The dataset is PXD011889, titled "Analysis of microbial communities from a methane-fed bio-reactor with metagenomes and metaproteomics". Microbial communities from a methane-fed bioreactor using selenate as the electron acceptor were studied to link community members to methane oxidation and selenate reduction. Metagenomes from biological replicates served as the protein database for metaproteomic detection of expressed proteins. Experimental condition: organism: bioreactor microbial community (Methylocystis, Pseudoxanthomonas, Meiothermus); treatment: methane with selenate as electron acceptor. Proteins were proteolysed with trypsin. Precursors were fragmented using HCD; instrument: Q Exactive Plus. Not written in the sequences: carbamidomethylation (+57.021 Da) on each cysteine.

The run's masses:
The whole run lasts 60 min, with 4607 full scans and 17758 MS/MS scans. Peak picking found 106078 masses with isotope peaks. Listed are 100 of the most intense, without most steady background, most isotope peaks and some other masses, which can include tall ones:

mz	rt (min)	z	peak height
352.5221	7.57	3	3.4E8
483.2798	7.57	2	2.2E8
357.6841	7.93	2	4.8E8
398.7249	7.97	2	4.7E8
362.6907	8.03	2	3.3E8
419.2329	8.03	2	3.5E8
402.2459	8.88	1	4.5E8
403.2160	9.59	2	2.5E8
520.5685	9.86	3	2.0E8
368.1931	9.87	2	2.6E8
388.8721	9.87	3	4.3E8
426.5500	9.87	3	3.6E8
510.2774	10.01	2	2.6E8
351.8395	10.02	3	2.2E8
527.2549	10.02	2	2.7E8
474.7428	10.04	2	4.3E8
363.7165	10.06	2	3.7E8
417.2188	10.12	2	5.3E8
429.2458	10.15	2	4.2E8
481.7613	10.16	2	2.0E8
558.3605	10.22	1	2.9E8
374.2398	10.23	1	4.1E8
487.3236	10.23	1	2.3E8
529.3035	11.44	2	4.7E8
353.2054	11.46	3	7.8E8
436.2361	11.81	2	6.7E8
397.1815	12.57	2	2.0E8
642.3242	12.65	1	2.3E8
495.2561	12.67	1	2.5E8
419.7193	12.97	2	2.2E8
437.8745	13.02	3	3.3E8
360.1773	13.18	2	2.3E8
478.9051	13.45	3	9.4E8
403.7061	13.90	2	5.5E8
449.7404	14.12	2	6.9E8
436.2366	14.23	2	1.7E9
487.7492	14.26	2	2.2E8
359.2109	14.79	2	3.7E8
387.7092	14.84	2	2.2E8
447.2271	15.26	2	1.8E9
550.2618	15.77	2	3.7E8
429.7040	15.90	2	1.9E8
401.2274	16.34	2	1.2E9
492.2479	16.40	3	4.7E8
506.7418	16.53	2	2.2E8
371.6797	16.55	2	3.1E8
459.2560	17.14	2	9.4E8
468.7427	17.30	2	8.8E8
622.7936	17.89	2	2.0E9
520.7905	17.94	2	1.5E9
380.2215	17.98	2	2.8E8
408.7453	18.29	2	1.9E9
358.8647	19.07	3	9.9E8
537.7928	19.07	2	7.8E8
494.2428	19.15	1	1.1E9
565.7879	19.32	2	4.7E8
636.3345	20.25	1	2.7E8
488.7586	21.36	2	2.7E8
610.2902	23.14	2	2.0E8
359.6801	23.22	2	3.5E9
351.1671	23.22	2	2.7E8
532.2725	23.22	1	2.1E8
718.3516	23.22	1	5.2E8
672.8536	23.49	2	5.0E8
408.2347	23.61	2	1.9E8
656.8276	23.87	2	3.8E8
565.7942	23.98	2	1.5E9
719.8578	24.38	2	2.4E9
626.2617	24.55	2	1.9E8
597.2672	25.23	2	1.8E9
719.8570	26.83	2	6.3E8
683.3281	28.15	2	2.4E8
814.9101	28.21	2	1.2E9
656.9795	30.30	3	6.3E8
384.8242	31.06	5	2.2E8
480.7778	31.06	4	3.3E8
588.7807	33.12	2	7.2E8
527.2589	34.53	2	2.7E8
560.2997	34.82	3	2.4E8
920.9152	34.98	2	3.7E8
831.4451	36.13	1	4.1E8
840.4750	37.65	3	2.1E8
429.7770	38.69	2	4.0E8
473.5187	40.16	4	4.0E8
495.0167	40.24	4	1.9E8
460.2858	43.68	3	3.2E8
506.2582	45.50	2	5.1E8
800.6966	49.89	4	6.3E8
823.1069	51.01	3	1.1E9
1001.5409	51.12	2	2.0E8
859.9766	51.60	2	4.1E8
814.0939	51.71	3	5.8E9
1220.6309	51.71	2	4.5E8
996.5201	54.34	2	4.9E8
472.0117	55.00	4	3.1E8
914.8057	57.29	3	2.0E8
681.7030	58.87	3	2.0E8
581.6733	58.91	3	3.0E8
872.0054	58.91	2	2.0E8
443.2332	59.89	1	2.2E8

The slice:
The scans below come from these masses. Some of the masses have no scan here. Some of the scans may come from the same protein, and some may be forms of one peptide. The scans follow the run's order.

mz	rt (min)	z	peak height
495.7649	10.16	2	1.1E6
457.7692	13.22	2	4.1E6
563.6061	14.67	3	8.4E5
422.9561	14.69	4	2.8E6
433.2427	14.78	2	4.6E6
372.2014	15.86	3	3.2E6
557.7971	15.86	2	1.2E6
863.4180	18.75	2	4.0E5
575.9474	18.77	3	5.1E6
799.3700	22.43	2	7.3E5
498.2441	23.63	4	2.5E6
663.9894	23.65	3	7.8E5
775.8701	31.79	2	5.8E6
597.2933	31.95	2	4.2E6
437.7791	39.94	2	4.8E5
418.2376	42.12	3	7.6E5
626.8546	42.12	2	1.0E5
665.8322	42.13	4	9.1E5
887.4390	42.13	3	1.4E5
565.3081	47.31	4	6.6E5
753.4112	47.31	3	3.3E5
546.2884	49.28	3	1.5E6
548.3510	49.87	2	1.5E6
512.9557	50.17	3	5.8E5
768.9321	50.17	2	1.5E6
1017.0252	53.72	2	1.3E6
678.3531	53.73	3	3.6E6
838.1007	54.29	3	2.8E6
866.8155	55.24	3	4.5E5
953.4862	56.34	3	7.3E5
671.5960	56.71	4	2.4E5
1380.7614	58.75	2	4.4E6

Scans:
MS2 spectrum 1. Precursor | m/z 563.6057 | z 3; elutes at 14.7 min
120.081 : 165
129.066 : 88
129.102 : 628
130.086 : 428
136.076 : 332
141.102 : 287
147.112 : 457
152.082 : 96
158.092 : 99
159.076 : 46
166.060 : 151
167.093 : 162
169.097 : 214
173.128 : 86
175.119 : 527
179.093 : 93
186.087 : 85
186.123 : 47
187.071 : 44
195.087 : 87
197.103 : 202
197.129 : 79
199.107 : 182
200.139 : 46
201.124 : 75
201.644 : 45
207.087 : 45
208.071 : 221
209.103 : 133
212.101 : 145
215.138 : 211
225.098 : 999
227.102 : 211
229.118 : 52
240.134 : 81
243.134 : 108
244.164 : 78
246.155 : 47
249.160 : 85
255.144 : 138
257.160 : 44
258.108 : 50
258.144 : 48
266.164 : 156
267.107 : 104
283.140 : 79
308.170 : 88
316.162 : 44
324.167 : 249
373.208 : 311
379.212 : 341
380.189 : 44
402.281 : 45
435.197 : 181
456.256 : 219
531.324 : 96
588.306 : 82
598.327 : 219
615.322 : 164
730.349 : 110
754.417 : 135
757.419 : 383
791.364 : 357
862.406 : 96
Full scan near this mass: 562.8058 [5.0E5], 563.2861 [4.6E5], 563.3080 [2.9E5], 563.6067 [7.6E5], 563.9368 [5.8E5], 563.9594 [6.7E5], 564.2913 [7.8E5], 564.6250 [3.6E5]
Proposed peptide: SHVAHELHEEFPEK
Match probability: 90%
From: DUF465 domain-containing protein (LMG27198_35900, A0A9W6LTF9, Methylocystis echinoides)
Assignments:
| m/z | ion |
|---|---|
| 120.081 | imm. F |
| 129.102 | y1-H2O |
| 130.086 | y1-NH3 |
| 147.112 | y1 |
| 197.103 | a2 |
| 207.087 | b2-H2O |
| 225.098 | b2 |
| 258.144 | y2-H2O |
| 308.170 | internal-HVA |
| 316.162 | y5-H2O^2+ |
| 324.167 | b3 |
| 373.208 | y3 |

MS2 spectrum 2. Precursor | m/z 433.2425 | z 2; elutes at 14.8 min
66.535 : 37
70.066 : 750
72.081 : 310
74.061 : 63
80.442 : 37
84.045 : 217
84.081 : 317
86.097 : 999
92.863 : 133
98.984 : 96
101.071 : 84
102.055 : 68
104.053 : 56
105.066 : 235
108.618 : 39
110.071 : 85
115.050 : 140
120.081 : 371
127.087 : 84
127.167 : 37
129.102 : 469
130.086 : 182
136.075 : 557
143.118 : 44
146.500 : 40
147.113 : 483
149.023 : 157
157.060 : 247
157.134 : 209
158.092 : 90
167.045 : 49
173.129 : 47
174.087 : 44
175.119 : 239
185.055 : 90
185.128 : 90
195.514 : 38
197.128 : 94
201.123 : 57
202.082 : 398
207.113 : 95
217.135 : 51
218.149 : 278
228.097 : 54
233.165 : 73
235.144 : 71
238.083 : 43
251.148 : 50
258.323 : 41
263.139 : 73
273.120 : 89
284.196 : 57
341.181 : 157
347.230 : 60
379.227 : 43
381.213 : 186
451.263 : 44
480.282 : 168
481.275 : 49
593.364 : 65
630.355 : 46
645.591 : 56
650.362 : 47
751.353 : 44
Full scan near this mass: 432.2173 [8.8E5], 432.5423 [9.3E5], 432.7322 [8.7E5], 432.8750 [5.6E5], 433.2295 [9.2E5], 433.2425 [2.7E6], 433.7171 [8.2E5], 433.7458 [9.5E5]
Proposed peptide: SNAIVYAK
Match probability: 90%
From: Bifunctional purine biosynthesis protein PurH (purH, A0A9W6GRN8, Methylocystis echinoides)
Assignments:
| m/z | ion |
|---|---|
| 72.081 | imm. V |
| 84.081 | imm. K-NH3 |
| 86.097 | imm. L/I |
| 129.102 | y1-H2O |
| 130.086 | y1-NH3 |
| 136.075 | imm. Y |
| 147.113 | y1 |
| 157.134 | internal-AI-CO |
| 174.087 | a2 |
| 185.055 | b2-NH3 |
| 185.128 | internal-AI |
| 201.123 | y2-NH3 |
| 202.082 | b2 |
| 218.149 | y2 |
| 235.144 | internal-VY-CO |
| 263.139 | internal-VY |
| 273.120 | b3 |
| 284.196 | internal-AIV |
| 381.213 | y3 |
| 480.282 | y4 |
| 593.364 | y5 |

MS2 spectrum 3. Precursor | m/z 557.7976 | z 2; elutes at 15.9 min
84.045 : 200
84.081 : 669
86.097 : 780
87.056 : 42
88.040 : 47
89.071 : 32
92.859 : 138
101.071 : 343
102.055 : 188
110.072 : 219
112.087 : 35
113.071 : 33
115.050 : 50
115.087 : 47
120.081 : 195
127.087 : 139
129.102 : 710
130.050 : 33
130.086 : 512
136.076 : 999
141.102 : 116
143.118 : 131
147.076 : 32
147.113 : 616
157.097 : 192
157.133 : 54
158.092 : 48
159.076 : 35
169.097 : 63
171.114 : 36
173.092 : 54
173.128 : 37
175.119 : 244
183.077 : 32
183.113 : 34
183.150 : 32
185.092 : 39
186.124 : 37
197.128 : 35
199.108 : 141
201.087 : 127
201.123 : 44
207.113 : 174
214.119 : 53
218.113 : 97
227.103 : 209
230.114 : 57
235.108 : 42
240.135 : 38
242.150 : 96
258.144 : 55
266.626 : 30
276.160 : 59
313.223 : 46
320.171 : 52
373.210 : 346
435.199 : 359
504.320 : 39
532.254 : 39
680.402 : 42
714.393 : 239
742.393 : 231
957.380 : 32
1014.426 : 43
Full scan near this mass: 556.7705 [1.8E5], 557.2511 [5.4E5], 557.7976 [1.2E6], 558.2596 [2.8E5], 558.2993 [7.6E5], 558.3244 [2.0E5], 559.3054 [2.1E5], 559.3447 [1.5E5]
Proposed peptide: YRDPPLPEK
Match probability: 99%
From: Glutamine--fructose-6-phosphate aminotransferase [isomerizing] (glmS_1, A0A9W6LRD2, Methylocystis echinoides)
Assignments:
| m/z | ion |
|---|---|
| 84.045 | imm. E-H2O |
| 84.081 | imm. K-NH3 |
| 86.097 | imm. L/I |
| 88.040 | imm. D |
| 102.055 | imm. E |
| 112.087 | imm. R-NH3 |
| 129.102 | y1-H2O |
| 130.086 | y1-NH3 |
| 136.076 | imm. Y |
| 147.113 | y1 |
| 199.108 | internal-PE-CO |
| 227.103 | internal-PE |
| 258.144 | y2-H2O |
| 266.626 | b4^2+ |
| 276.160 | y2 |
| 320.171 | b2 |
| 373.210 | y3 |
| 435.199 | b3 |
| 532.254 | b4 |
| 680.402 | y6 |
| 714.393 | a6 |
| 742.393 | b6 |

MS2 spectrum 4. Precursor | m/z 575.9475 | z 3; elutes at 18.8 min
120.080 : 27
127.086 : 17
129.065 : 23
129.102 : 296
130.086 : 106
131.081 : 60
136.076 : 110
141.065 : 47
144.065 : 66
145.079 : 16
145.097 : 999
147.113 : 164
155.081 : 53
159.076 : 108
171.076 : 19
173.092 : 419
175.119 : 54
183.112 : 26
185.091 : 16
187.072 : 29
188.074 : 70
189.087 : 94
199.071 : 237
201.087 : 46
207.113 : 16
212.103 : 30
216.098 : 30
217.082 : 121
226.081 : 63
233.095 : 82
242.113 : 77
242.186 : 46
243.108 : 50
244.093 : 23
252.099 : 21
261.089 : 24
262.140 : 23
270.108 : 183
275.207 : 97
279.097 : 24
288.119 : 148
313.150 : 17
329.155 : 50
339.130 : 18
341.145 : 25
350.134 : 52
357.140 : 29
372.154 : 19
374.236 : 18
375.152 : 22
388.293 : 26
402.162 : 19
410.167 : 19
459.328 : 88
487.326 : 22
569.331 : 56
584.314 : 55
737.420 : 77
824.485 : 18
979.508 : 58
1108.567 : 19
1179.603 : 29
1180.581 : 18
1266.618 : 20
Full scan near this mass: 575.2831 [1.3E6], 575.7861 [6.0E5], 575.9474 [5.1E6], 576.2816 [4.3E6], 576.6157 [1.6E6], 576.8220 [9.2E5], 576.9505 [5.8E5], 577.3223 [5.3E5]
Proposed peptide: TADTASAENQYDALKK
Match probability: 99%
From: Chaperone protein ClpB (clpB, A0A9W6GSE5, Methylocystis echinoides)
Assignments:
| m/z | ion |
|---|---|
| 129.102 | y1-H2O |
| 130.086 | y1-NH3 |
| 131.081 | internal-AS-CO |
| 136.076 | imm. Y |
| 141.065 | internal-AS-H2O |
| 145.097 | a2 |
| 147.113 | y1 |
| 155.081 | b2-H2O |
| 159.076 | internal-AS |
| 173.092 | b2 |
| 187.072 | internal-AD |
| 189.087 | internal-DT-CO |
| 199.071 | internal-DT-H2O |
| 201.087 | internal-AE |
| 216.098 | internal-EN-CO |
| 217.082 | internal-DT |
| 226.081 | internal-EN-H2O |
| 242.186 | internal-LK |
| 243.108 | internal-NQ |
| 244.093 | internal-EN |
| 270.108 | b3-H2O |
| 275.207 | y2 |
| 279.097 | internal-YD |
| 288.119 | b3 |
| 350.134 | internal-YDA |
| 372.154 | internal-ENQ |
| 375.152 | internal-DTAS |
| 388.293 | y3 |
| 402.162 | internal-SAEN |
| 459.328 | y4 |
| 737.420 | y6 |
| 979.508 | y8 |
| 1108.567 | y9 |
| 1179.603 | y10 |
| 1266.618 | y11 |

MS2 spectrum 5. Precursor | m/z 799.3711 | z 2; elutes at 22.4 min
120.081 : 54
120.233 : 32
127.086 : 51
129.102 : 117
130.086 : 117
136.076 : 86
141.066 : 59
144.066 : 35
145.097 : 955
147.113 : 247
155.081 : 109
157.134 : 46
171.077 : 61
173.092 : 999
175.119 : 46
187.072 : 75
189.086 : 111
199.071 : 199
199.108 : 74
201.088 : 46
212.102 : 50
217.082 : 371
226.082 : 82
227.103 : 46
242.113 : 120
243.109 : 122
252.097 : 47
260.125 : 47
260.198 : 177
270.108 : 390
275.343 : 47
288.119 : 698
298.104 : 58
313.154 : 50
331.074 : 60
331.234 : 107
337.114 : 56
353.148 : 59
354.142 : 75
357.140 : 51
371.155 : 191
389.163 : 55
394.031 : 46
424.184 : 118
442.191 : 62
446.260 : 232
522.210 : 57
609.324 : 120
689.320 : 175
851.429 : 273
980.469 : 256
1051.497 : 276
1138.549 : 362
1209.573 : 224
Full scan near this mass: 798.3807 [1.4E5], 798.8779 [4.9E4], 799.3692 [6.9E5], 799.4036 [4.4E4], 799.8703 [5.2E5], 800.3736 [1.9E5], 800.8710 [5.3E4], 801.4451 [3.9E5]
Against scan 4, this peptide measures about 128.09 Da lighter. Shared peaks include scan 4's b2, b3 and y1. Moved by the same mass: scan 4's y3 to 260.198 (y2 here), y4 to 331.234 (y3 here), y6 to 609.324 (y5 here), y8 to 851.429 (y7 here), y9 to 980.469 (y8 here).
Proposed peptide: TADTASAENQYDALK
Match probability: 99%
From: Chaperone protein ClpB (clpB, A0A9W6GSE5, Methylocystis echinoides)
Assignments:
| m/z | ion |
|---|---|
| 129.102 | y1-H2O |
| 130.086 | y1-NH3 |
| 136.076 | imm. Y |
| 145.097 | a2 |
| 147.113 | y1 |
| 155.081 | b2-H2O |
| 173.092 | b2 |
| 187.072 | internal-AD |
| 189.086 | internal-DT-CO |
| 199.071 | internal-DT-H2O |
| 201.088 | internal-AE |
| 217.082 | internal-DT |
| 243.109 | internal-NQ |
| 260.125 | a3 |
| 260.198 | y2 |
| 270.108 | b3-H2O |
| 288.119 | b3 |
| 331.234 | y3 |
| 371.155 | b4-H2O |
| 389.163 | b4 |
| 442.191 | b5-H2O |
| 446.260 | y4 |
| 609.324 | y5 |
| 851.429 | y7 |
| 980.469 | y8 |
| 1051.497 | y9 |
| 1209.573 | y11 |

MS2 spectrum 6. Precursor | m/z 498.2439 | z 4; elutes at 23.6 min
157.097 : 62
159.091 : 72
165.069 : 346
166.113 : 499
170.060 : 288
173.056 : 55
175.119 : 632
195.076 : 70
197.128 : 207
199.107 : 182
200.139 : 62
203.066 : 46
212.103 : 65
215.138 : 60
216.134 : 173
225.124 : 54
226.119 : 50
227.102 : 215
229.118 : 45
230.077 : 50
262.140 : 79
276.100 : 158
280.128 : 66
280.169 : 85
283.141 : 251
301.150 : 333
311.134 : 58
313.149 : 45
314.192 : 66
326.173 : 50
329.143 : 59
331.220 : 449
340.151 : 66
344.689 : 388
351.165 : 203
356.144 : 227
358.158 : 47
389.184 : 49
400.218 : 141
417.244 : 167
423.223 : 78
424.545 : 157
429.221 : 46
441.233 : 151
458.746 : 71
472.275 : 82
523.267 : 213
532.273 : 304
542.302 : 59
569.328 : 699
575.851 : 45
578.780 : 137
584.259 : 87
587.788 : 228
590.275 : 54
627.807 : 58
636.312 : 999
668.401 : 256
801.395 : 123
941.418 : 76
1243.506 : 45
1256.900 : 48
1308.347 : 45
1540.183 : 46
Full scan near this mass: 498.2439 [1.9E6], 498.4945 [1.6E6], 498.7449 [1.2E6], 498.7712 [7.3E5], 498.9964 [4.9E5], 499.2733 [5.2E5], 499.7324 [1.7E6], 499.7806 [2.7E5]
Proposed peptide: M(ox)QIDSKPEELDELDRR
Match probability: 99%
From: Chaperone protein ClpB (clpB, A0A9W6GSE5, Methylocystis echinoides)
Assignments:
| m/z | ion |
|---|---|
| 166.113 | y2^2+ |
| 175.119 | y1 |
| 199.107 | internal-PE-CO |
| 203.066 | internal-DS |
| 212.103 | b2-CH4SO |
| 216.134 | internal-SK |
| 227.102 | internal-PE |
| 229.118 | internal-ID |
| 276.100 | b2 |
| 280.169 | y4^2+ |
| 314.192 | y2-NH3 |
| 331.220 | y2 |
| 340.151 | internal-ELD-H2O |
| 344.689 | y5^2+ |
| 351.165 | b6-H2O^2+ |
| 356.144 | internal-PEE |
| 358.158 | internal-ELD |
| 389.184 | b3 |
| 424.545 | y10^3+ |
| 429.221 | y3-NH3 |
| 458.746 | y7^2+ |
| 523.267 | y8^2+ |
| 542.302 | y4-NH3 |
| 578.780 | y9-H2O^2+ |
| 584.259 | internal-PEELD |
| 587.788 | y9^2+ |
| 627.807 | y10-NH3^2+ |
| 636.312 | y10^2+ |
| 801.395 | y13^2+ |

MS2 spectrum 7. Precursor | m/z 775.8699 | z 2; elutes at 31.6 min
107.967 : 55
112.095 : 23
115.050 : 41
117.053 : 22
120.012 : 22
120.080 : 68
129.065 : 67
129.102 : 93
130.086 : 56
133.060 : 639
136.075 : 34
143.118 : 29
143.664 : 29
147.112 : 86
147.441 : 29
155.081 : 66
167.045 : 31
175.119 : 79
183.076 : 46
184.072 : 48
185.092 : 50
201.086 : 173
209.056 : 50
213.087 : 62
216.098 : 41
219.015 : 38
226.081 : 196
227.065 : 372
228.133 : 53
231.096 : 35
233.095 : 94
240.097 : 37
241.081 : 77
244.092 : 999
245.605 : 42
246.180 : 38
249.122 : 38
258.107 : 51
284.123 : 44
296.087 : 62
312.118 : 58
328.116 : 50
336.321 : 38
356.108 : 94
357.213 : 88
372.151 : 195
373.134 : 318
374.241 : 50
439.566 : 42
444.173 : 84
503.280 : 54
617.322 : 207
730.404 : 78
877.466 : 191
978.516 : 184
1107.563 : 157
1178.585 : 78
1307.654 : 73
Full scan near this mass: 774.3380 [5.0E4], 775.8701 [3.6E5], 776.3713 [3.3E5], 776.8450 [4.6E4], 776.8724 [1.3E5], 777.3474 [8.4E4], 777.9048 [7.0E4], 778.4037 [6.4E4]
Proposed peptide: DQEAEAFITEQ(deam)IR
Match probability: 65%
From: ABC transporter substrate-binding protein (LMG27198_19330, A0A9W6GU52, Methylocystis echinoides), if the peptide is right
Assignments:
| m/z | ion |
|---|---|
| 120.080 | imm. F |
| 175.119 | y1 |
| 183.076 | internal-EA-H2O |
| 201.086 | internal-EA |
| 213.087 | internal-TE-H2O |
| 216.098 | a2 |
| 226.081 | b2-H2O |
| 227.065 | b2-NH3 |
| 231.096 | internal-TE |
| 240.097 | internal-QE-H2O |
| 244.092 | b2 |
| 258.107 | internal-QE |
| 356.108 | b3-NH3 |
| 373.134 | b3 |
| 444.173 | b4 |
| 978.516 | y8 |
| 1107.563 | y9 |
| 1178.585 | y10 |
| 1307.654 | y11 |

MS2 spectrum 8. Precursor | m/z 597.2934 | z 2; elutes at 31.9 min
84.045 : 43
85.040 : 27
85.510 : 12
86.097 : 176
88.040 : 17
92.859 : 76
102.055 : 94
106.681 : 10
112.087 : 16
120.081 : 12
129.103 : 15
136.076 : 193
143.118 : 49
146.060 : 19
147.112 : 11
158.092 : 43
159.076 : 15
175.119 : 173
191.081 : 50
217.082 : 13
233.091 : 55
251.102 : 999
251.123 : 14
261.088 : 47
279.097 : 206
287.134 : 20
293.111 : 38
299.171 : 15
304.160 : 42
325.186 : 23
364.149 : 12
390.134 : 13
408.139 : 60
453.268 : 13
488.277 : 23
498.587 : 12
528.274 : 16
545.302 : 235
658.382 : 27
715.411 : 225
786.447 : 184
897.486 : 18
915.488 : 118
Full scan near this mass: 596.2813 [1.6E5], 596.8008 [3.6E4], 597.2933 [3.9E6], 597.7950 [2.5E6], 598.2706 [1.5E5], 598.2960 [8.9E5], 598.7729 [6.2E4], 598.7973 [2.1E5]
Proposed peptide: DYEAGIGALER
Match probability: 99%
From: Tetratricopeptide repeat protein (F7D13_15945, A0ABX6ENG9, Methylocystis rosea)
Assignments:
| m/z | ion |
|---|---|
| 84.045 | imm. E-H2O |
| 86.097 | imm. L/I |
| 88.040 | a1 |
| 102.055 | imm. E |
| 112.087 | imm. R-NH3 |
| 136.076 | imm. Y |
| 158.092 | y1-NH3 |
| 175.119 | y1 |
| 251.102 | a2 |
| 261.088 | b2-H2O |
| 279.097 | b2 |
| 287.134 | y2-NH3 |
| 293.111 | internal-YE |
| 299.171 | internal-AGIG |
| 304.160 | y2 |
| 364.149 | internal-YEA |
| 390.134 | b3-H2O |
| 408.139 | b3 |
| 488.277 | y4 |
| 528.274 | y5-NH3 |
| 545.302 | y5 |
| 658.382 | y6 |
| 715.411 | y7 |
| 786.447 | y8 |
| 897.486 | y9-H2O |
| 915.488 | y9 |

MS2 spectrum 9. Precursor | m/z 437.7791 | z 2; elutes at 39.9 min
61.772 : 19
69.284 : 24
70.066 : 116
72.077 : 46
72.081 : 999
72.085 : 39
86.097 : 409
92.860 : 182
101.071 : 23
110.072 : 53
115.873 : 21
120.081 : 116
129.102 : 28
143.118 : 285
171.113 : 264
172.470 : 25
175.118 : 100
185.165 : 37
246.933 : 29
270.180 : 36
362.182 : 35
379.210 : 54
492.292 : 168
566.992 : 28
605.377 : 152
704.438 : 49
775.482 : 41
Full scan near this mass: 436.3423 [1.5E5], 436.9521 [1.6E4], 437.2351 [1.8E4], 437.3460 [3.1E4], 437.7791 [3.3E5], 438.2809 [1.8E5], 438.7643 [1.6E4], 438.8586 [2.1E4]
Proposed peptide: VAVLIFGR
Match probability: 99%
From: Transcription termination/antitermination protein NusG (nusG, A0A7G6UMA5, Pseudoxanthomonas mexicana)
Assignments:
| m/z | ion |
|---|---|
| 72.081 | imm. V |
| 86.097 | imm. L/I |
| 120.081 | imm. F |
| 143.118 | a2 |
| 171.113 | b2 |
| 175.118 | y1 |
| 270.180 | b3 |
| 362.182 | y3-NH3 |
| 379.210 | y3 |
| 492.292 | y4 |
| 605.377 | y5 |
| 704.438 | y6 |
| 775.482 | y7 |

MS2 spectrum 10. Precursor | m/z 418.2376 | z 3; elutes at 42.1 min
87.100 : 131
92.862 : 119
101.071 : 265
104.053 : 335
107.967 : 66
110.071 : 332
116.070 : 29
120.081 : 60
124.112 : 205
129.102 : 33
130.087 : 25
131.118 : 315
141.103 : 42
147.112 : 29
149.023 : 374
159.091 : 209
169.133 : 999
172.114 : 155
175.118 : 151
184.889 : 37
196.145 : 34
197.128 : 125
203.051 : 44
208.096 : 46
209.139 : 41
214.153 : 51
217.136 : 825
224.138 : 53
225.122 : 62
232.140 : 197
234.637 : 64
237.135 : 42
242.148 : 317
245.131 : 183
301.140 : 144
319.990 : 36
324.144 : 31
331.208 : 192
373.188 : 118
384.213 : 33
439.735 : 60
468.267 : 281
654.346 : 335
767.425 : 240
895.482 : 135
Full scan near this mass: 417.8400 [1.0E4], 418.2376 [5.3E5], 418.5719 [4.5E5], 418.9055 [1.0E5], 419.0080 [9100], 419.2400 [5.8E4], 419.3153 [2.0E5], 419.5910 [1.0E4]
Proposed peptide: IMLQLWHVGR
Match probability: 99%
From: Alkene reductase (F7D13_08150, A0ABX6EJG4, Methylocystis rosea)
Assignments:
| m/z | ion |
|---|---|
| 101.071 | imm. Q |
| 104.053 | imm. M |
| 110.071 | imm. H |
| 159.091 | imm. W |
| 175.118 | y1 |
| 209.139 | internal-HV-CO |
| 214.153 | internal-LQ-CO |
| 217.136 | a2 |
| 232.140 | y2 |
| 234.637 | y4^2+ |
| 237.135 | internal-HV |
| 242.148 | internal-LQ |
| 245.131 | b2 |
| 324.144 | internal-WH |
| 331.208 | y3 |
| 373.188 | internal-MLQ |
| 439.735 | y7-NH3^2+ |
| 468.267 | y4 |
| 654.346 | y5 |
| 767.425 | y6 |
| 895.482 | y7 |

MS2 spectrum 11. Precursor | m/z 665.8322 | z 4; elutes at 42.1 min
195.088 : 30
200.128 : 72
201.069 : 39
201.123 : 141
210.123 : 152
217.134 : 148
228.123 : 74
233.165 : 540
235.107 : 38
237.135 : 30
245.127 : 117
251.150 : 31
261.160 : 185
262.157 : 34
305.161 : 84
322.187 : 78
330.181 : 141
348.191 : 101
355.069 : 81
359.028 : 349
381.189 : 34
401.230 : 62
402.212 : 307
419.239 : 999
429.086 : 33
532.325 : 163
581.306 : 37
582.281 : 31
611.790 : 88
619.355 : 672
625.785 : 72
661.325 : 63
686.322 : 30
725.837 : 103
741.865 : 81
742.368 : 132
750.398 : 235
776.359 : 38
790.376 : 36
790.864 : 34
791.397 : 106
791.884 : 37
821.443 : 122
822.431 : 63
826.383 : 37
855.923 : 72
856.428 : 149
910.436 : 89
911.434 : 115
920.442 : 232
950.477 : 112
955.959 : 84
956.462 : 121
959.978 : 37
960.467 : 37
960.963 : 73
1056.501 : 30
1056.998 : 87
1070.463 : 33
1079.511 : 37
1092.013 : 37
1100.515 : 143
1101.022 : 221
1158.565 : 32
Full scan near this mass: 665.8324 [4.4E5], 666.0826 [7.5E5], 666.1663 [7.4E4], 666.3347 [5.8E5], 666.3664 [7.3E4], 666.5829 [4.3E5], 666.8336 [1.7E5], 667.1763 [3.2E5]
Proposed peptide: LFSISGHVNRPCNVEEAMSIPFR
Match probability: 99%
From: a variant or close relative of NADH-quinone oxidoreductase subunit F (nuoF, A0ABX6EIA7, Methylocystis rosea)
Assignments:
| m/z | ion |
|---|---|
| 195.088 | internal-GH |
| 201.123 | internal-SI |
| 210.123 | y3^2+ |
| 217.134 | internal-PF-CO |
| 233.165 | a2 |
| 235.107 | internal-FS |
| 237.135 | internal-HV |
| 245.127 | internal-PF |
| 261.160 | b2 |
| 305.161 | y2-NH3 |
| 322.187 | y2 |
| 330.181 | b3-H2O |
| 348.191 | b3 |
| 381.189 | internal-SGHV |
| 401.230 | y3-H2O |
| 402.212 | y3-NH3 |
| 419.239 | y3 |
| 532.325 | y4 |
| 619.355 | y5 |
| 661.325 | precursor-H2O^4+ |
| 741.865 | b13^2+ |
| 742.368 | b13^2+ isotope |
| 750.398 | y6 |
| 791.397 | b14^2+ |
| 821.443 | y7 |
| 855.923 | b15^2+ |
| 910.436 | y15^2+ |
| 911.434 | b16-H2O^2+ |
| 920.442 | b16^2+ |
| 950.477 | y8 |
| 955.959 | b17^2+ |
| 956.462 | b17^2+ isotope |
| 959.978 | y16^2+ |
| 1056.998 | y18^2+ |
| 1079.511 | y9 |
| 1092.013 | y19-NH3^2+ |
| 1100.515 | y19^2+ |
| 1101.022 | y19^2+ isotope |

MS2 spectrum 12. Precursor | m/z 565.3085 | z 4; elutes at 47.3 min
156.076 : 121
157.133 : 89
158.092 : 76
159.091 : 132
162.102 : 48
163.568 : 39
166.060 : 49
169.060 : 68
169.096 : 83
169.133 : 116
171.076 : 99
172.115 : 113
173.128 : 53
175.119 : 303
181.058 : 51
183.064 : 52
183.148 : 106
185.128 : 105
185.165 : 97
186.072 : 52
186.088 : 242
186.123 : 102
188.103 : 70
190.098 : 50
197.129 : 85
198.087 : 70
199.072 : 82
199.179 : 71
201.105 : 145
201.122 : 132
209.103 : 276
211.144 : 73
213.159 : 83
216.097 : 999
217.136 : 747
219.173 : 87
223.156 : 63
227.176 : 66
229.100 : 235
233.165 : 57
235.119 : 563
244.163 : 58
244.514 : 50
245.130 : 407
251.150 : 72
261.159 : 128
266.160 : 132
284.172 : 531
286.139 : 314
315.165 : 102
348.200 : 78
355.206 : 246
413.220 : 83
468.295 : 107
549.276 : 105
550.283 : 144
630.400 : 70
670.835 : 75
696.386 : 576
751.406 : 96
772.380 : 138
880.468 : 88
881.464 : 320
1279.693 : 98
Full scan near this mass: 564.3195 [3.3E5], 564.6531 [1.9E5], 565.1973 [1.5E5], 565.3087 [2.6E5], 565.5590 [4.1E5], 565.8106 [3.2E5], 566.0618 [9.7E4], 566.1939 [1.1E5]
Proposed peptide: TNVPHIFAIGDLVGQPMLAHK
Match probability: 90%
From: Dihydrolipoyl dehydrogenase (lpdA, A0A7G9TDQ3, Pseudoxanthomonas mexicana)
Assignments:
| m/z | ion |
|---|---|
| 188.103 | a2 |
| 198.087 | b2-H2O |
| 199.072 | b2-NH3 |
| 216.097 | b2 |
| 266.160 | y2-H2O |
| 284.172 | y2 |
| 286.139 | internal-IGD |
| 315.165 | b3 |
| 348.200 | internal-PHI |
| 355.206 | y3 |
| 413.220 | internal-PMLA |
| 468.295 | y4 |
| 549.276 | b5 |
| 550.283 | internal-PMLAH |
| 696.386 | y6 |
| 880.468 | b8 |
| 881.464 | y8 |

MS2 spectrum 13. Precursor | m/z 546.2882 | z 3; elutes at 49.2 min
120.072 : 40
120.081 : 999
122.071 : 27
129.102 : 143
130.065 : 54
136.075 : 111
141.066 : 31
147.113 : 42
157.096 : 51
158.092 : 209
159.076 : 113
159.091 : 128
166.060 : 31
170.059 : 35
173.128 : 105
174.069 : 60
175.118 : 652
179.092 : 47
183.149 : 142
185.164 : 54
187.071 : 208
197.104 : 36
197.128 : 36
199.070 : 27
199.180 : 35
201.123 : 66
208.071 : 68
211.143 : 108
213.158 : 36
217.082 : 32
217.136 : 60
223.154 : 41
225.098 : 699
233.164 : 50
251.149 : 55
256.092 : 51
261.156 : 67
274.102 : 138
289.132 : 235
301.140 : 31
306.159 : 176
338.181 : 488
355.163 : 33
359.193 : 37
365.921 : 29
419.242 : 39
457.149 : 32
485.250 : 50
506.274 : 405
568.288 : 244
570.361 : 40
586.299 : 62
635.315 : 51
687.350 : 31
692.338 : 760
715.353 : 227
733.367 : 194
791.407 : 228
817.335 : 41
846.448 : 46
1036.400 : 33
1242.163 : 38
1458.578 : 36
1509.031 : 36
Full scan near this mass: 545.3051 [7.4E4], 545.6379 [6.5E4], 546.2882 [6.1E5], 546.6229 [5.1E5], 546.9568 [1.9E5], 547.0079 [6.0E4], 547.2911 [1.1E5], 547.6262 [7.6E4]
Proposed peptide: SHIFTFLVGESLMR
Match probability: 99%
From: Indole-3-glycerol phosphate synthase (trpC, A0A9W6GU98, Methylocystis echinoides)
Assignments:
| m/z | ion |
|---|---|
| 120.081 | imm. F |
| 129.102 | internal-VG-CO |
| 157.096 | internal-VG |
| 158.092 | y1-NH3 |
| 159.076 | internal-GE-CO |
| 173.128 | internal-SL-CO |
| 175.118 | y1 |
| 185.164 | internal-LV-CO |
| 187.071 | internal-GE |
| 197.104 | a2 |
| 199.070 | internal-ES-H2O |
| 201.123 | internal-SL |
| 213.158 | internal-LV |
| 217.082 | internal-ES |
| 223.154 | internal-HI-CO |
| 225.098 | b2 |
| 251.149 | internal-HI |
| 256.092 | internal-GES-H2O |
| 274.102 | internal-GES |
| 289.132 | y2-NH3 |
| 306.159 | y2 |
| 338.181 | b3 |
| 419.242 | y3 |
| 485.250 | b4 |
| 506.274 | y4 |
| 568.288 | b5-H2O |
| 586.299 | b5 |
| 635.315 | y5 |
| 692.338 | y6 |
| 715.353 | b6-H2O |
| 733.367 | b6 |
| 791.407 | y7 |
| 846.448 | b7 |

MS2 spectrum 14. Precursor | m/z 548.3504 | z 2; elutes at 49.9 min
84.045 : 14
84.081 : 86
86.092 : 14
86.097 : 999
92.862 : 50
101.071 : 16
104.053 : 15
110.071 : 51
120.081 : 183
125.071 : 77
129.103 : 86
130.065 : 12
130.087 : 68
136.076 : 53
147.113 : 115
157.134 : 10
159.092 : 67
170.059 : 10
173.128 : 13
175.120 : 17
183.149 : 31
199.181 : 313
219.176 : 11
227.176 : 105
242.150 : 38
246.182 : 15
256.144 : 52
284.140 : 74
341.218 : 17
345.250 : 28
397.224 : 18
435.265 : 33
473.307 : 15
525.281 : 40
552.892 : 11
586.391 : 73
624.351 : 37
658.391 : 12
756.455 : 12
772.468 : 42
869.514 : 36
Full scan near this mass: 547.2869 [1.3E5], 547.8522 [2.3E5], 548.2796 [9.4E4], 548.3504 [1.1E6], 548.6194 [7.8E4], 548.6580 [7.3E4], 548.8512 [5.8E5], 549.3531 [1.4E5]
Proposed peptide: LLPWLQVVK
Match probability: 99%
From: Aspartate/glutamate/uridylate kinase domain-containing protein (LMG27198_40480, A0A9W6GY40, Methylocystis echinoides)
Assignments:
| m/z | ion |
|---|---|
| 84.045 | imm. Q-NH3 |
| 84.081 | imm. K-NH3 |
| 86.097 | imm. L/I |
| 101.071 | imm. Q |
| 129.103 | y1-H2O |
| 130.087 | y1-NH3 |
| 147.113 | y1 |
| 159.092 | imm. W |
| 199.181 | a2 |
| 227.176 | b2 |
| 242.150 | internal-LQ |
| 246.182 | y2 |
| 256.144 | internal-PW-CO |
| 284.140 | internal-PW |
| 341.218 | internal-LQV |
| 345.250 | y3 |
| 397.224 | internal-LPW |
| 435.265 | y7^2+ |
| 473.307 | y4 |
| 525.281 | internal-PWLQ |
| 586.391 | y5 |
| 624.351 | internal-PWLQV |
| 772.468 | y6 |
| 869.514 | y7 |

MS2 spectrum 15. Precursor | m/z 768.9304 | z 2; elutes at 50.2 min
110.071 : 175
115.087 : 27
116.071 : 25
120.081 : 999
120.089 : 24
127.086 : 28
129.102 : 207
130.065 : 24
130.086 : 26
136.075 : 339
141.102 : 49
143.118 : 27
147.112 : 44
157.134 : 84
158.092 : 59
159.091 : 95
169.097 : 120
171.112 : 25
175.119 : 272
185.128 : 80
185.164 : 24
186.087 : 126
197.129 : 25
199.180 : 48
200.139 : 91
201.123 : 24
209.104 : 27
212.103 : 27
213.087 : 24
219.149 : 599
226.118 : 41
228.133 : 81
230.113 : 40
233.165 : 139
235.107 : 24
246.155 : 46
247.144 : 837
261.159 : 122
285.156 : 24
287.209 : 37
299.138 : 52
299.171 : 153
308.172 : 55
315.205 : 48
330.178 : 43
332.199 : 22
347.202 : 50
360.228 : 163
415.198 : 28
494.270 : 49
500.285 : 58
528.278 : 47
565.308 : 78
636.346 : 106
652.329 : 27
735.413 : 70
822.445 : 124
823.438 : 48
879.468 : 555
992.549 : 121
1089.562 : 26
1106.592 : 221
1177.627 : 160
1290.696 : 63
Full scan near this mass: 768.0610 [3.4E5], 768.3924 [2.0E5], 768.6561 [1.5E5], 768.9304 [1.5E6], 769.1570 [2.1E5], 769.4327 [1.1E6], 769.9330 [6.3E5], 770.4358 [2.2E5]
Proposed peptide: VFLANLGSVAAFTAR
Match probability: 99%
From: Methylmalonyl-CoA mutase (mutA_1, A0A9W6LQS0, Methylocystis echinoides)
Assignments:
| m/z | ion |
|---|---|
| 120.081 | imm. F |
| 143.118 | internal-LG-CO |
| 157.134 | internal-LA-CO |
| 158.092 | y1-NH3 |
| 171.112 | internal-LG |
| 175.119 | y1 |
| 185.128 | internal-LA |
| 186.087 | internal-AN |
| 200.139 | internal-NL-CO |
| 219.149 | a2 |
| 228.133 | internal-NL |
| 233.165 | internal-FL-CO |
| 246.155 | y2 |
| 247.144 | b2 |
| 261.159 | internal-FL |
| 285.156 | internal-NLG |
| 299.171 | internal-LAN |
| 330.178 | y3-NH3 |
| 332.199 | internal-FLA |
| 347.202 | y3 |
| 360.228 | b3 |
| 494.270 | y4 |
| 528.278 | b5-NH3 |
| 565.308 | y5 |
| 636.346 | y6 |
| 735.413 | y7 |
| 822.445 | y8 |
| 879.468 | y9 |
| 992.549 | y10 |
| 1089.562 | y11-NH3 |
| 1106.592 | y11 |
| 1177.627 | y12 |

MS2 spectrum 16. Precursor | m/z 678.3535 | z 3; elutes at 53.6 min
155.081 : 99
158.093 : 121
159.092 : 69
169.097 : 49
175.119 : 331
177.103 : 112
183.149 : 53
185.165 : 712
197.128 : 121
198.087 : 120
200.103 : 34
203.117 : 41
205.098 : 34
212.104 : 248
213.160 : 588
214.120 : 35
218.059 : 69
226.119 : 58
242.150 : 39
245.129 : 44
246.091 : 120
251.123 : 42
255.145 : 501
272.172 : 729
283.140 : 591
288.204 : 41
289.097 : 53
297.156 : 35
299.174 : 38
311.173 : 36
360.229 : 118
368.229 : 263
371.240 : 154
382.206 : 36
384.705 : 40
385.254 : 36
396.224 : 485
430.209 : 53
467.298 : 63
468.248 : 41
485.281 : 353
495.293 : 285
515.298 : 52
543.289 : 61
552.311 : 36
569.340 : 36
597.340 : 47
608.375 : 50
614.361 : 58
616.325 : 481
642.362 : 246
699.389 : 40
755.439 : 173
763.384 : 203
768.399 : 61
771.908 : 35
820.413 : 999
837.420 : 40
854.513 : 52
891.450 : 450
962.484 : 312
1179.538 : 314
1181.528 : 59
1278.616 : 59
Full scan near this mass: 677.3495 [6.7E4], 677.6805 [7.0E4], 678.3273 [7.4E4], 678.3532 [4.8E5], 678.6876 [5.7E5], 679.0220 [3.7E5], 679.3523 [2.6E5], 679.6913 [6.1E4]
Proposed peptide: LVFPGGALLGCGAGFMNVPR
Match probability: 99%
From: Electron transfer flavoprotein-ubiquinone oxidoreductase (etf, A0A9W6LRL7, Methylocystis echinoides)
Assignments:
| m/z | ion |
|---|---|
| 155.081 | internal-PG |
| 158.093 | y1-NH3 |
| 175.119 | y1 |
| 177.103 | internal-GF-CO |
| 185.165 | a2 |
| 197.128 | internal-VP |
| 205.098 | internal-GF |
| 212.104 | internal-PGG |
| 213.160 | b2 |
| 214.120 | internal-NV |
| 218.059 | internal-GC |
| 242.150 | internal-GAL |
| 245.129 | internal-FP |
| 246.091 | internal-MN |
| 255.145 | y2-NH3 |
| 272.172 | y2 |
| 283.140 | internal-PGGA |
| 289.097 | internal-CGA |
| 299.174 | internal-GGAL |
| 311.173 | internal-NVP |
| 360.229 | b3 |
| 371.240 | y3 |
| 382.206 | y6^2+ |
| 396.224 | internal-PGGAL |
| 485.281 | y4 |
| 614.361 | a7 |
| 616.325 | y5 |
| 642.362 | b7 |
| 755.439 | b8 |
| 763.384 | y6 |
| 820.413 | y7 |
| 837.420 | y17^2+ |
| 891.450 | y8 |
| 1278.616 | y12 |

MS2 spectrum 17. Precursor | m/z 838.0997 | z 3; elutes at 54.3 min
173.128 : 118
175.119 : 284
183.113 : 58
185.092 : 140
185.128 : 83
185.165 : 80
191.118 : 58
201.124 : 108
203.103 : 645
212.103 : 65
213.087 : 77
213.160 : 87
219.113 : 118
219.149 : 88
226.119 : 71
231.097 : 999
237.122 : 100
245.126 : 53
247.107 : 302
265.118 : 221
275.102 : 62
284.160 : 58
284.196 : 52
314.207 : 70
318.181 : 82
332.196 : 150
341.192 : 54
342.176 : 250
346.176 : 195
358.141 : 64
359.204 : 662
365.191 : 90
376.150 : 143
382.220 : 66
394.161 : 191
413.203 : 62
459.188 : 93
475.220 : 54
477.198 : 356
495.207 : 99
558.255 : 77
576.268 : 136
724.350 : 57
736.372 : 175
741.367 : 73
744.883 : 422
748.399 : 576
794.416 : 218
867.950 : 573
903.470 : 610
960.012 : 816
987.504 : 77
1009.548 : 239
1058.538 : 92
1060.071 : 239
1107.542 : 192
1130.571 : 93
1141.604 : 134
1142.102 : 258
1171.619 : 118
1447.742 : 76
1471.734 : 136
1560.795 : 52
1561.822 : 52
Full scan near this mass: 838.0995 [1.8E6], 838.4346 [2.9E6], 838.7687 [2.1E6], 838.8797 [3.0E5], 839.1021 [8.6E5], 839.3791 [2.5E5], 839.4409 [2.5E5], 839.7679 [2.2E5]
Proposed peptide: TEYTVLAFVPGARPFDLFEPSR
Match probability: 99%
From: Chaperone protein HtpG (htpG, A0A9W6LR24, Methylocystis echinoides)
Assignments:
| m/z | ion |
|---|---|
| 173.128 | internal-TV-CO |
| 175.119 | y1 |
| 183.113 | internal-TV-H2O |
| 185.092 | internal-PS |
| 185.128 | internal-LA |
| 185.165 | internal-VL-CO |
| 191.118 | internal-AF-CO |
| 201.124 | internal-TV |
| 203.103 | a2 |
| 213.087 | b2-H2O |
| 213.160 | internal-VL |
| 219.113 | internal-AF |
| 226.119 | internal-PGA |
| 231.097 | b2 |
| 237.122 | internal-YT-CO |
| 245.126 | y2-NH3 |
| 247.107 | internal-YT-H2O |
| 265.118 | internal-YT |
| 284.196 | internal-VLA |
| 314.207 | internal-TVL |
| 318.181 | internal-AFV |
| 332.196 | internal-LAF |
| 341.192 | y3-H2O |
| 342.176 | y3-NH3 |
| 359.204 | y3 |
| 376.150 | b3-H2O |
| 382.220 | internal-PGAR |
| 394.161 | b3 |
| 477.198 | b4-H2O |
| 495.207 | b4 |
| 576.268 | b5-H2O |
| 736.372 | y13-NH3^2+ |
| 744.883 | y13^2+ |
| 748.399 | y6 |
| 794.416 | y14^2+ |
| 867.950 | y15^2+ |
| 903.470 | y16^2+ |
| 960.012 | y17^2+ |
| 1009.548 | y18^2+ |
| 1060.071 | y19^2+ |
| 1107.542 | y9 |
| 1141.604 | y20^2+ |
| 1142.102 | y20^2+ isotope |
| 1471.734 | y13-NH3 |

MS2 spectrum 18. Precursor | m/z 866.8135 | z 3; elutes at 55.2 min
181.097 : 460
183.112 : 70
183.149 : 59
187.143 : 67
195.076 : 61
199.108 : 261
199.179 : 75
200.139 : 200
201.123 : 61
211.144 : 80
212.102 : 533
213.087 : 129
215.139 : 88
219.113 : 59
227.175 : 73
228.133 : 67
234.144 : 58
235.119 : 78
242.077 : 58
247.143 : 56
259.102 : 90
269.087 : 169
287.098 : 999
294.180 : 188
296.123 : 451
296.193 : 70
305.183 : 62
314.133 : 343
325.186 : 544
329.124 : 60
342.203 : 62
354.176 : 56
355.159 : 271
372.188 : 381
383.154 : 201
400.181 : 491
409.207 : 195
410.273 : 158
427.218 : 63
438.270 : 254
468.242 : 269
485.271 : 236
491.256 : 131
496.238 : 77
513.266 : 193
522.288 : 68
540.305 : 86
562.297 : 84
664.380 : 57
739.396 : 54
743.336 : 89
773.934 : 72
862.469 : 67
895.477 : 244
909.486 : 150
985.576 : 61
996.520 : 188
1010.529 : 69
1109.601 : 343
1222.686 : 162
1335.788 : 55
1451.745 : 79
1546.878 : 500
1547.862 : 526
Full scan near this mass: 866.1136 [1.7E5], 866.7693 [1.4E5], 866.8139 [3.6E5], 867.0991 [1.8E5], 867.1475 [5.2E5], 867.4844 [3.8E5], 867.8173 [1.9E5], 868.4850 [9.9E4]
Proposed peptide: N(deam)GNILLDPTIPNLIITPHVAWASK
Match probability: 65%
Could also be: NGN(deam)ILLDPTIPNLIITPHVAWASK, probability 30%
From: D-2-hydroxyacid dehydrogenase (F7D13_11770, A0ABX6EJZ0, Methylocystis rosea)
Assignments for the leading candidate:
| m/z | ion |
|---|---|
| 234.144 | y2 |
| 259.102 | a3 |
| 269.087 | b3-H2O |
| 287.098 | b3 |
| 296.123 | internal-DPT-H2O |
| 305.183 | y3 |
| 314.133 | internal-DPT |
| 325.186 | internal-IPN |
| 342.203 | internal-LLD |
| 372.188 | a4 |
| 383.154 | b4-NH3 |
| 400.181 | b4 |
| 427.218 | internal-LDPT |
| 438.270 | internal-IPNL |
| 485.271 | a5 |
| 491.256 | y4 |
| 496.238 | b5-NH3 |
| 513.266 | b5 |
| 562.297 | y5 |
| 773.934 | y14^2+ |
| 895.477 | y8 |
| 996.520 | y9 |
| 1109.601 | y10 |
| 1222.686 | y11 |
| 1335.788 | y12 |
| 1546.878 | y14 |

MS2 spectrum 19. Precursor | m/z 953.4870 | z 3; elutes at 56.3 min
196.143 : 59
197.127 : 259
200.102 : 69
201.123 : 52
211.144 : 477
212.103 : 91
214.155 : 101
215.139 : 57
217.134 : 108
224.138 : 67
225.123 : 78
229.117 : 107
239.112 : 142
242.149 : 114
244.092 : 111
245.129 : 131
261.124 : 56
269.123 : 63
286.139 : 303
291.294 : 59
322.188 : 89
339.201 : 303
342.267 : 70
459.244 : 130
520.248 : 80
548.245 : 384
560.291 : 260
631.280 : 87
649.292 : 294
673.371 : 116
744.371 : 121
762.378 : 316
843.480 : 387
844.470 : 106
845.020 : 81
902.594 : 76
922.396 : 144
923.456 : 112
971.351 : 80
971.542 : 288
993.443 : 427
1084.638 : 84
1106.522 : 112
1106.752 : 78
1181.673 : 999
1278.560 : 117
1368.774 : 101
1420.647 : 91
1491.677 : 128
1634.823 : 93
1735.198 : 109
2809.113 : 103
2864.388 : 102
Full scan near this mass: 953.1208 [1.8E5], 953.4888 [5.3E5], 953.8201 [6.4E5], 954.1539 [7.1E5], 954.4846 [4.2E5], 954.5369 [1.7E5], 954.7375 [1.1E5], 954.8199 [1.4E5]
Proposed peptide: (pyro)-QIEGHTICALGDAAAWPIQGLITHFR
Match probability: 99%
From: NADH-quinone oxidoreductase subunit F (nuoF, A0ABX6EIA7, Methylocystis rosea)
Assignments:
| m/z | ion |
|---|---|
| 197.127 | a2 |
| 211.144 | internal-PI |
| 214.155 | internal-IQ-CO |
| 215.139 | internal-TI |
| 225.123 | b2 |
| 239.112 | internal-HT |
| 242.149 | internal-IQ |
| 244.092 | internal-GDA |
| 286.139 | internal-LGD |
| 322.188 | y2 |
| 339.201 | internal-PIQ |
| 459.244 | y3 |
| 520.248 | a5 |
| 548.245 | b5 |
| 560.291 | y4 |
| 631.280 | b6-H2O |
| 649.292 | b6 |
| 673.371 | y5 |
| 744.371 | b7-H2O |
| 762.378 | b7 |
| 843.480 | y7 |
| 922.396 | b8 |
| 971.542 | y8 |
| 993.443 | b9 |
| 1084.638 | y9 |
| 1106.522 | b10 |
| 1181.673 | y10 |
| 1278.560 | b12 |
| 1420.647 | b14 |
| 1491.677 | b15 |

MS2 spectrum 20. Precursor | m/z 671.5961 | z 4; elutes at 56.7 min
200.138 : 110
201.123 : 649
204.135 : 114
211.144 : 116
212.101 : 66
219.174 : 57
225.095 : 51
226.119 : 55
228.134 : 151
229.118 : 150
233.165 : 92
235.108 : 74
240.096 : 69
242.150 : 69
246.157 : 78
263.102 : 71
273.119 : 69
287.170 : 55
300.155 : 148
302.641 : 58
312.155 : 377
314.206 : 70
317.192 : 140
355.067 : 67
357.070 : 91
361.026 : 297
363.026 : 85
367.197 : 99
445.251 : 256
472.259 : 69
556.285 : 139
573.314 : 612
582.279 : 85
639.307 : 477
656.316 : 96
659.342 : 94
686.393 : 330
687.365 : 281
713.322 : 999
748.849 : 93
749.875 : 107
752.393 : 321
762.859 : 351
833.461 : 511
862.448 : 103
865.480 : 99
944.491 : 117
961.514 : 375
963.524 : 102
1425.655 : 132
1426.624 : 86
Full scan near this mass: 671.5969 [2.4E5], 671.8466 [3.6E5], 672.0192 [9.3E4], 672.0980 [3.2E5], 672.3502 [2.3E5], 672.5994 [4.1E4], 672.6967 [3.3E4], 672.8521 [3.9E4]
Proposed peptide: DLAVHHPYE(me)SFDVVVQFLQQAAR
Match probability: 50%
Could also be: DLAVHHPYESFD(me)VVVQFLQQAAR, probability 15%
From: Polyphosphate kinase (ppk, A0A9W6LS47, Methylocystis echinoides), if the peptide is right
Assignments for the leading candidate:
| m/z | ion |
|---|---|
| 200.138 | internal-VQ-CO |
| 201.123 | a2 |
| 228.134 | internal-VQ |
| 229.118 | b2 |
| 235.108 | internal-SF |
| 242.150 | internal-LQ |
| 246.157 | y2 |
| 263.102 | internal-FD |
| 300.155 | b3 |
| 317.192 | y3 |
| 445.251 | y4 |
| 556.285 | y5-NH3 |
| 573.314 | y5 |
| 582.279 | b10^2+ |
| 686.393 | y6 |
| 713.322 | b12^2+ |
| 752.393 | b7-H2O |
| 762.859 | b13^2+ |
| 833.461 | y7 |
| 944.491 | y8-NH3 |
| 961.514 | y8 |
| 1425.655 | b12 |

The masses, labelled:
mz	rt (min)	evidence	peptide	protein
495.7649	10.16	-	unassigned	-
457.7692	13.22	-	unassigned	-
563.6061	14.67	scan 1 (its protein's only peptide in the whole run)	SHVAHELHEEFPEK	DUF465 domain-containing protein (A0A9W6LTF9) (rests on one peptide)
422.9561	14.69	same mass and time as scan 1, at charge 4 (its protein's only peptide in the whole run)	SHVAHELHEEFPEK	DUF465 domain-containing protein (A0A9W6LTF9) (rests on one peptide)
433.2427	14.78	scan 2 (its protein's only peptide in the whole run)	SNAIVYAK	purH (rests on one peptide)
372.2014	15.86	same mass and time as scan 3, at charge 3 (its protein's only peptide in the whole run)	YRDPPLPEK	Glutamine--fructose-6-phosphate aminotransferase [isomerizing] (A0A9W6LRD2) (rests on one peptide)
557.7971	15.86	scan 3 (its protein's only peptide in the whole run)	YRDPPLPEK	Glutamine--fructose-6-phosphate aminotransferase [isomerizing] (A0A9W6LRD2) (rests on one peptide)
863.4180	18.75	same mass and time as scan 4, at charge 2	TADTASAENQYDALKK	clpB
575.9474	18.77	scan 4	TADTASAENQYDALKK	clpB
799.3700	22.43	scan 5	TADTASAENQYDALK	clpB
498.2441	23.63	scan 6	M(ox)QIDSKPEELDELDRR	clpB
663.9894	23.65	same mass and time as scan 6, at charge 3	M(ox)QIDSKPEELDELDRR	clpB
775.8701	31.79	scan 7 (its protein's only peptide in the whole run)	DQEAEAFITEQ(deam)IR (uncertain)	ABC transporter substrate-binding protein (A0A9W6GU52), if the peptide is right (rests on one peptide)
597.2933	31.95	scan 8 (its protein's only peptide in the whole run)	DYEAGIGALER	Tetratricopeptide repeat protein (A0ABX6ENG9) (rests on one peptide)
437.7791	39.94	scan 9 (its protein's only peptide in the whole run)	VAVLIFGR	nusG (rests on one peptide)
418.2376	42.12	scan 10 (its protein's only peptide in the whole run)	IMLQLWHVGR	Alkene reductase (A0ABX6EJG4) (rests on one peptide)
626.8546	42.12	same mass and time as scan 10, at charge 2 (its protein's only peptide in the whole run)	IMLQLWHVGR	Alkene reductase (A0ABX6EJG4) (rests on one peptide)
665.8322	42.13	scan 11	LFSISGHVNRPCNVEEAMSIPFR	a variant or close relative of nuoF
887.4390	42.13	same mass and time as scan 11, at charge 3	LFSISGHVNRPCNVEEAMSIPFR	a variant or close relative of nuoF
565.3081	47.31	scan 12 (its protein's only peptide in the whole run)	TNVPHIFAIGDLVGQPMLAHK	lpdA (rests on one peptide)
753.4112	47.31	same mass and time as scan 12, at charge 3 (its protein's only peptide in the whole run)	TNVPHIFAIGDLVGQPMLAHK	lpdA (rests on one peptide)
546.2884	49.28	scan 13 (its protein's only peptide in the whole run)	SHIFTFLVGESLMR	trpC (rests on one peptide)
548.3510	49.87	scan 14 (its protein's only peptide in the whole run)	LLPWLQVVK	Aspartate/glutamate/uridylate kinase domain-containing protein (A0A9W6GY40) (rests on one peptide)
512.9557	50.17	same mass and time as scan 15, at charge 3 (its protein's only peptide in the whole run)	VFLANLGSVAAFTAR	Methylmalonyl-CoA mutase (A0A9W6LQS0) (rests on one peptide)
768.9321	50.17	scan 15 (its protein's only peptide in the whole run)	VFLANLGSVAAFTAR	Methylmalonyl-CoA mutase (A0A9W6LQS0) (rests on one peptide)
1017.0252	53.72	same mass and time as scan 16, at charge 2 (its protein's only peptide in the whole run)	LVFPGGALLGCGAGFMNVPR	etf (rests on one peptide)
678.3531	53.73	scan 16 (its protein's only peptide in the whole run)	LVFPGGALLGCGAGFMNVPR	etf (rests on one peptide)
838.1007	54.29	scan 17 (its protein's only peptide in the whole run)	TEYTVLAFVPGARPFDLFEPSR	htpG (rests on one peptide)
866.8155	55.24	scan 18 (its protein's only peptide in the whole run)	N(deam)GNILLDPTIPNLIITPHVAWASK (site uncertain)	D-2-hydroxyacid dehydrogenase (A0ABX6EJZ0) (rests on one peptide)
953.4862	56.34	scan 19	(pyro)-QIEGHTICALGDAAAWPIQGLITHFR	nuoF
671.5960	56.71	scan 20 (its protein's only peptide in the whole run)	DLAVHHPYE(me)SFDVVVQFLQQAAR (uncertain)	ppk, if the peptide is right (rests on one peptide)
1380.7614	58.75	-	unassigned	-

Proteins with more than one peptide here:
- Scans 4, 5 and 6: 3 peptides of Chaperone protein ClpB (clpB, A0A9W6GSE5, Methylocystis echinoides). These scans cover residues 150-165 and 405-420 of its 875 residues.
- Scans 11 and 19: 2 peptides of NADH-quinone oxidoreductase subunit F (nuoF, A0ABX6EIA7, Methylocystis rosea) or of its close relatives.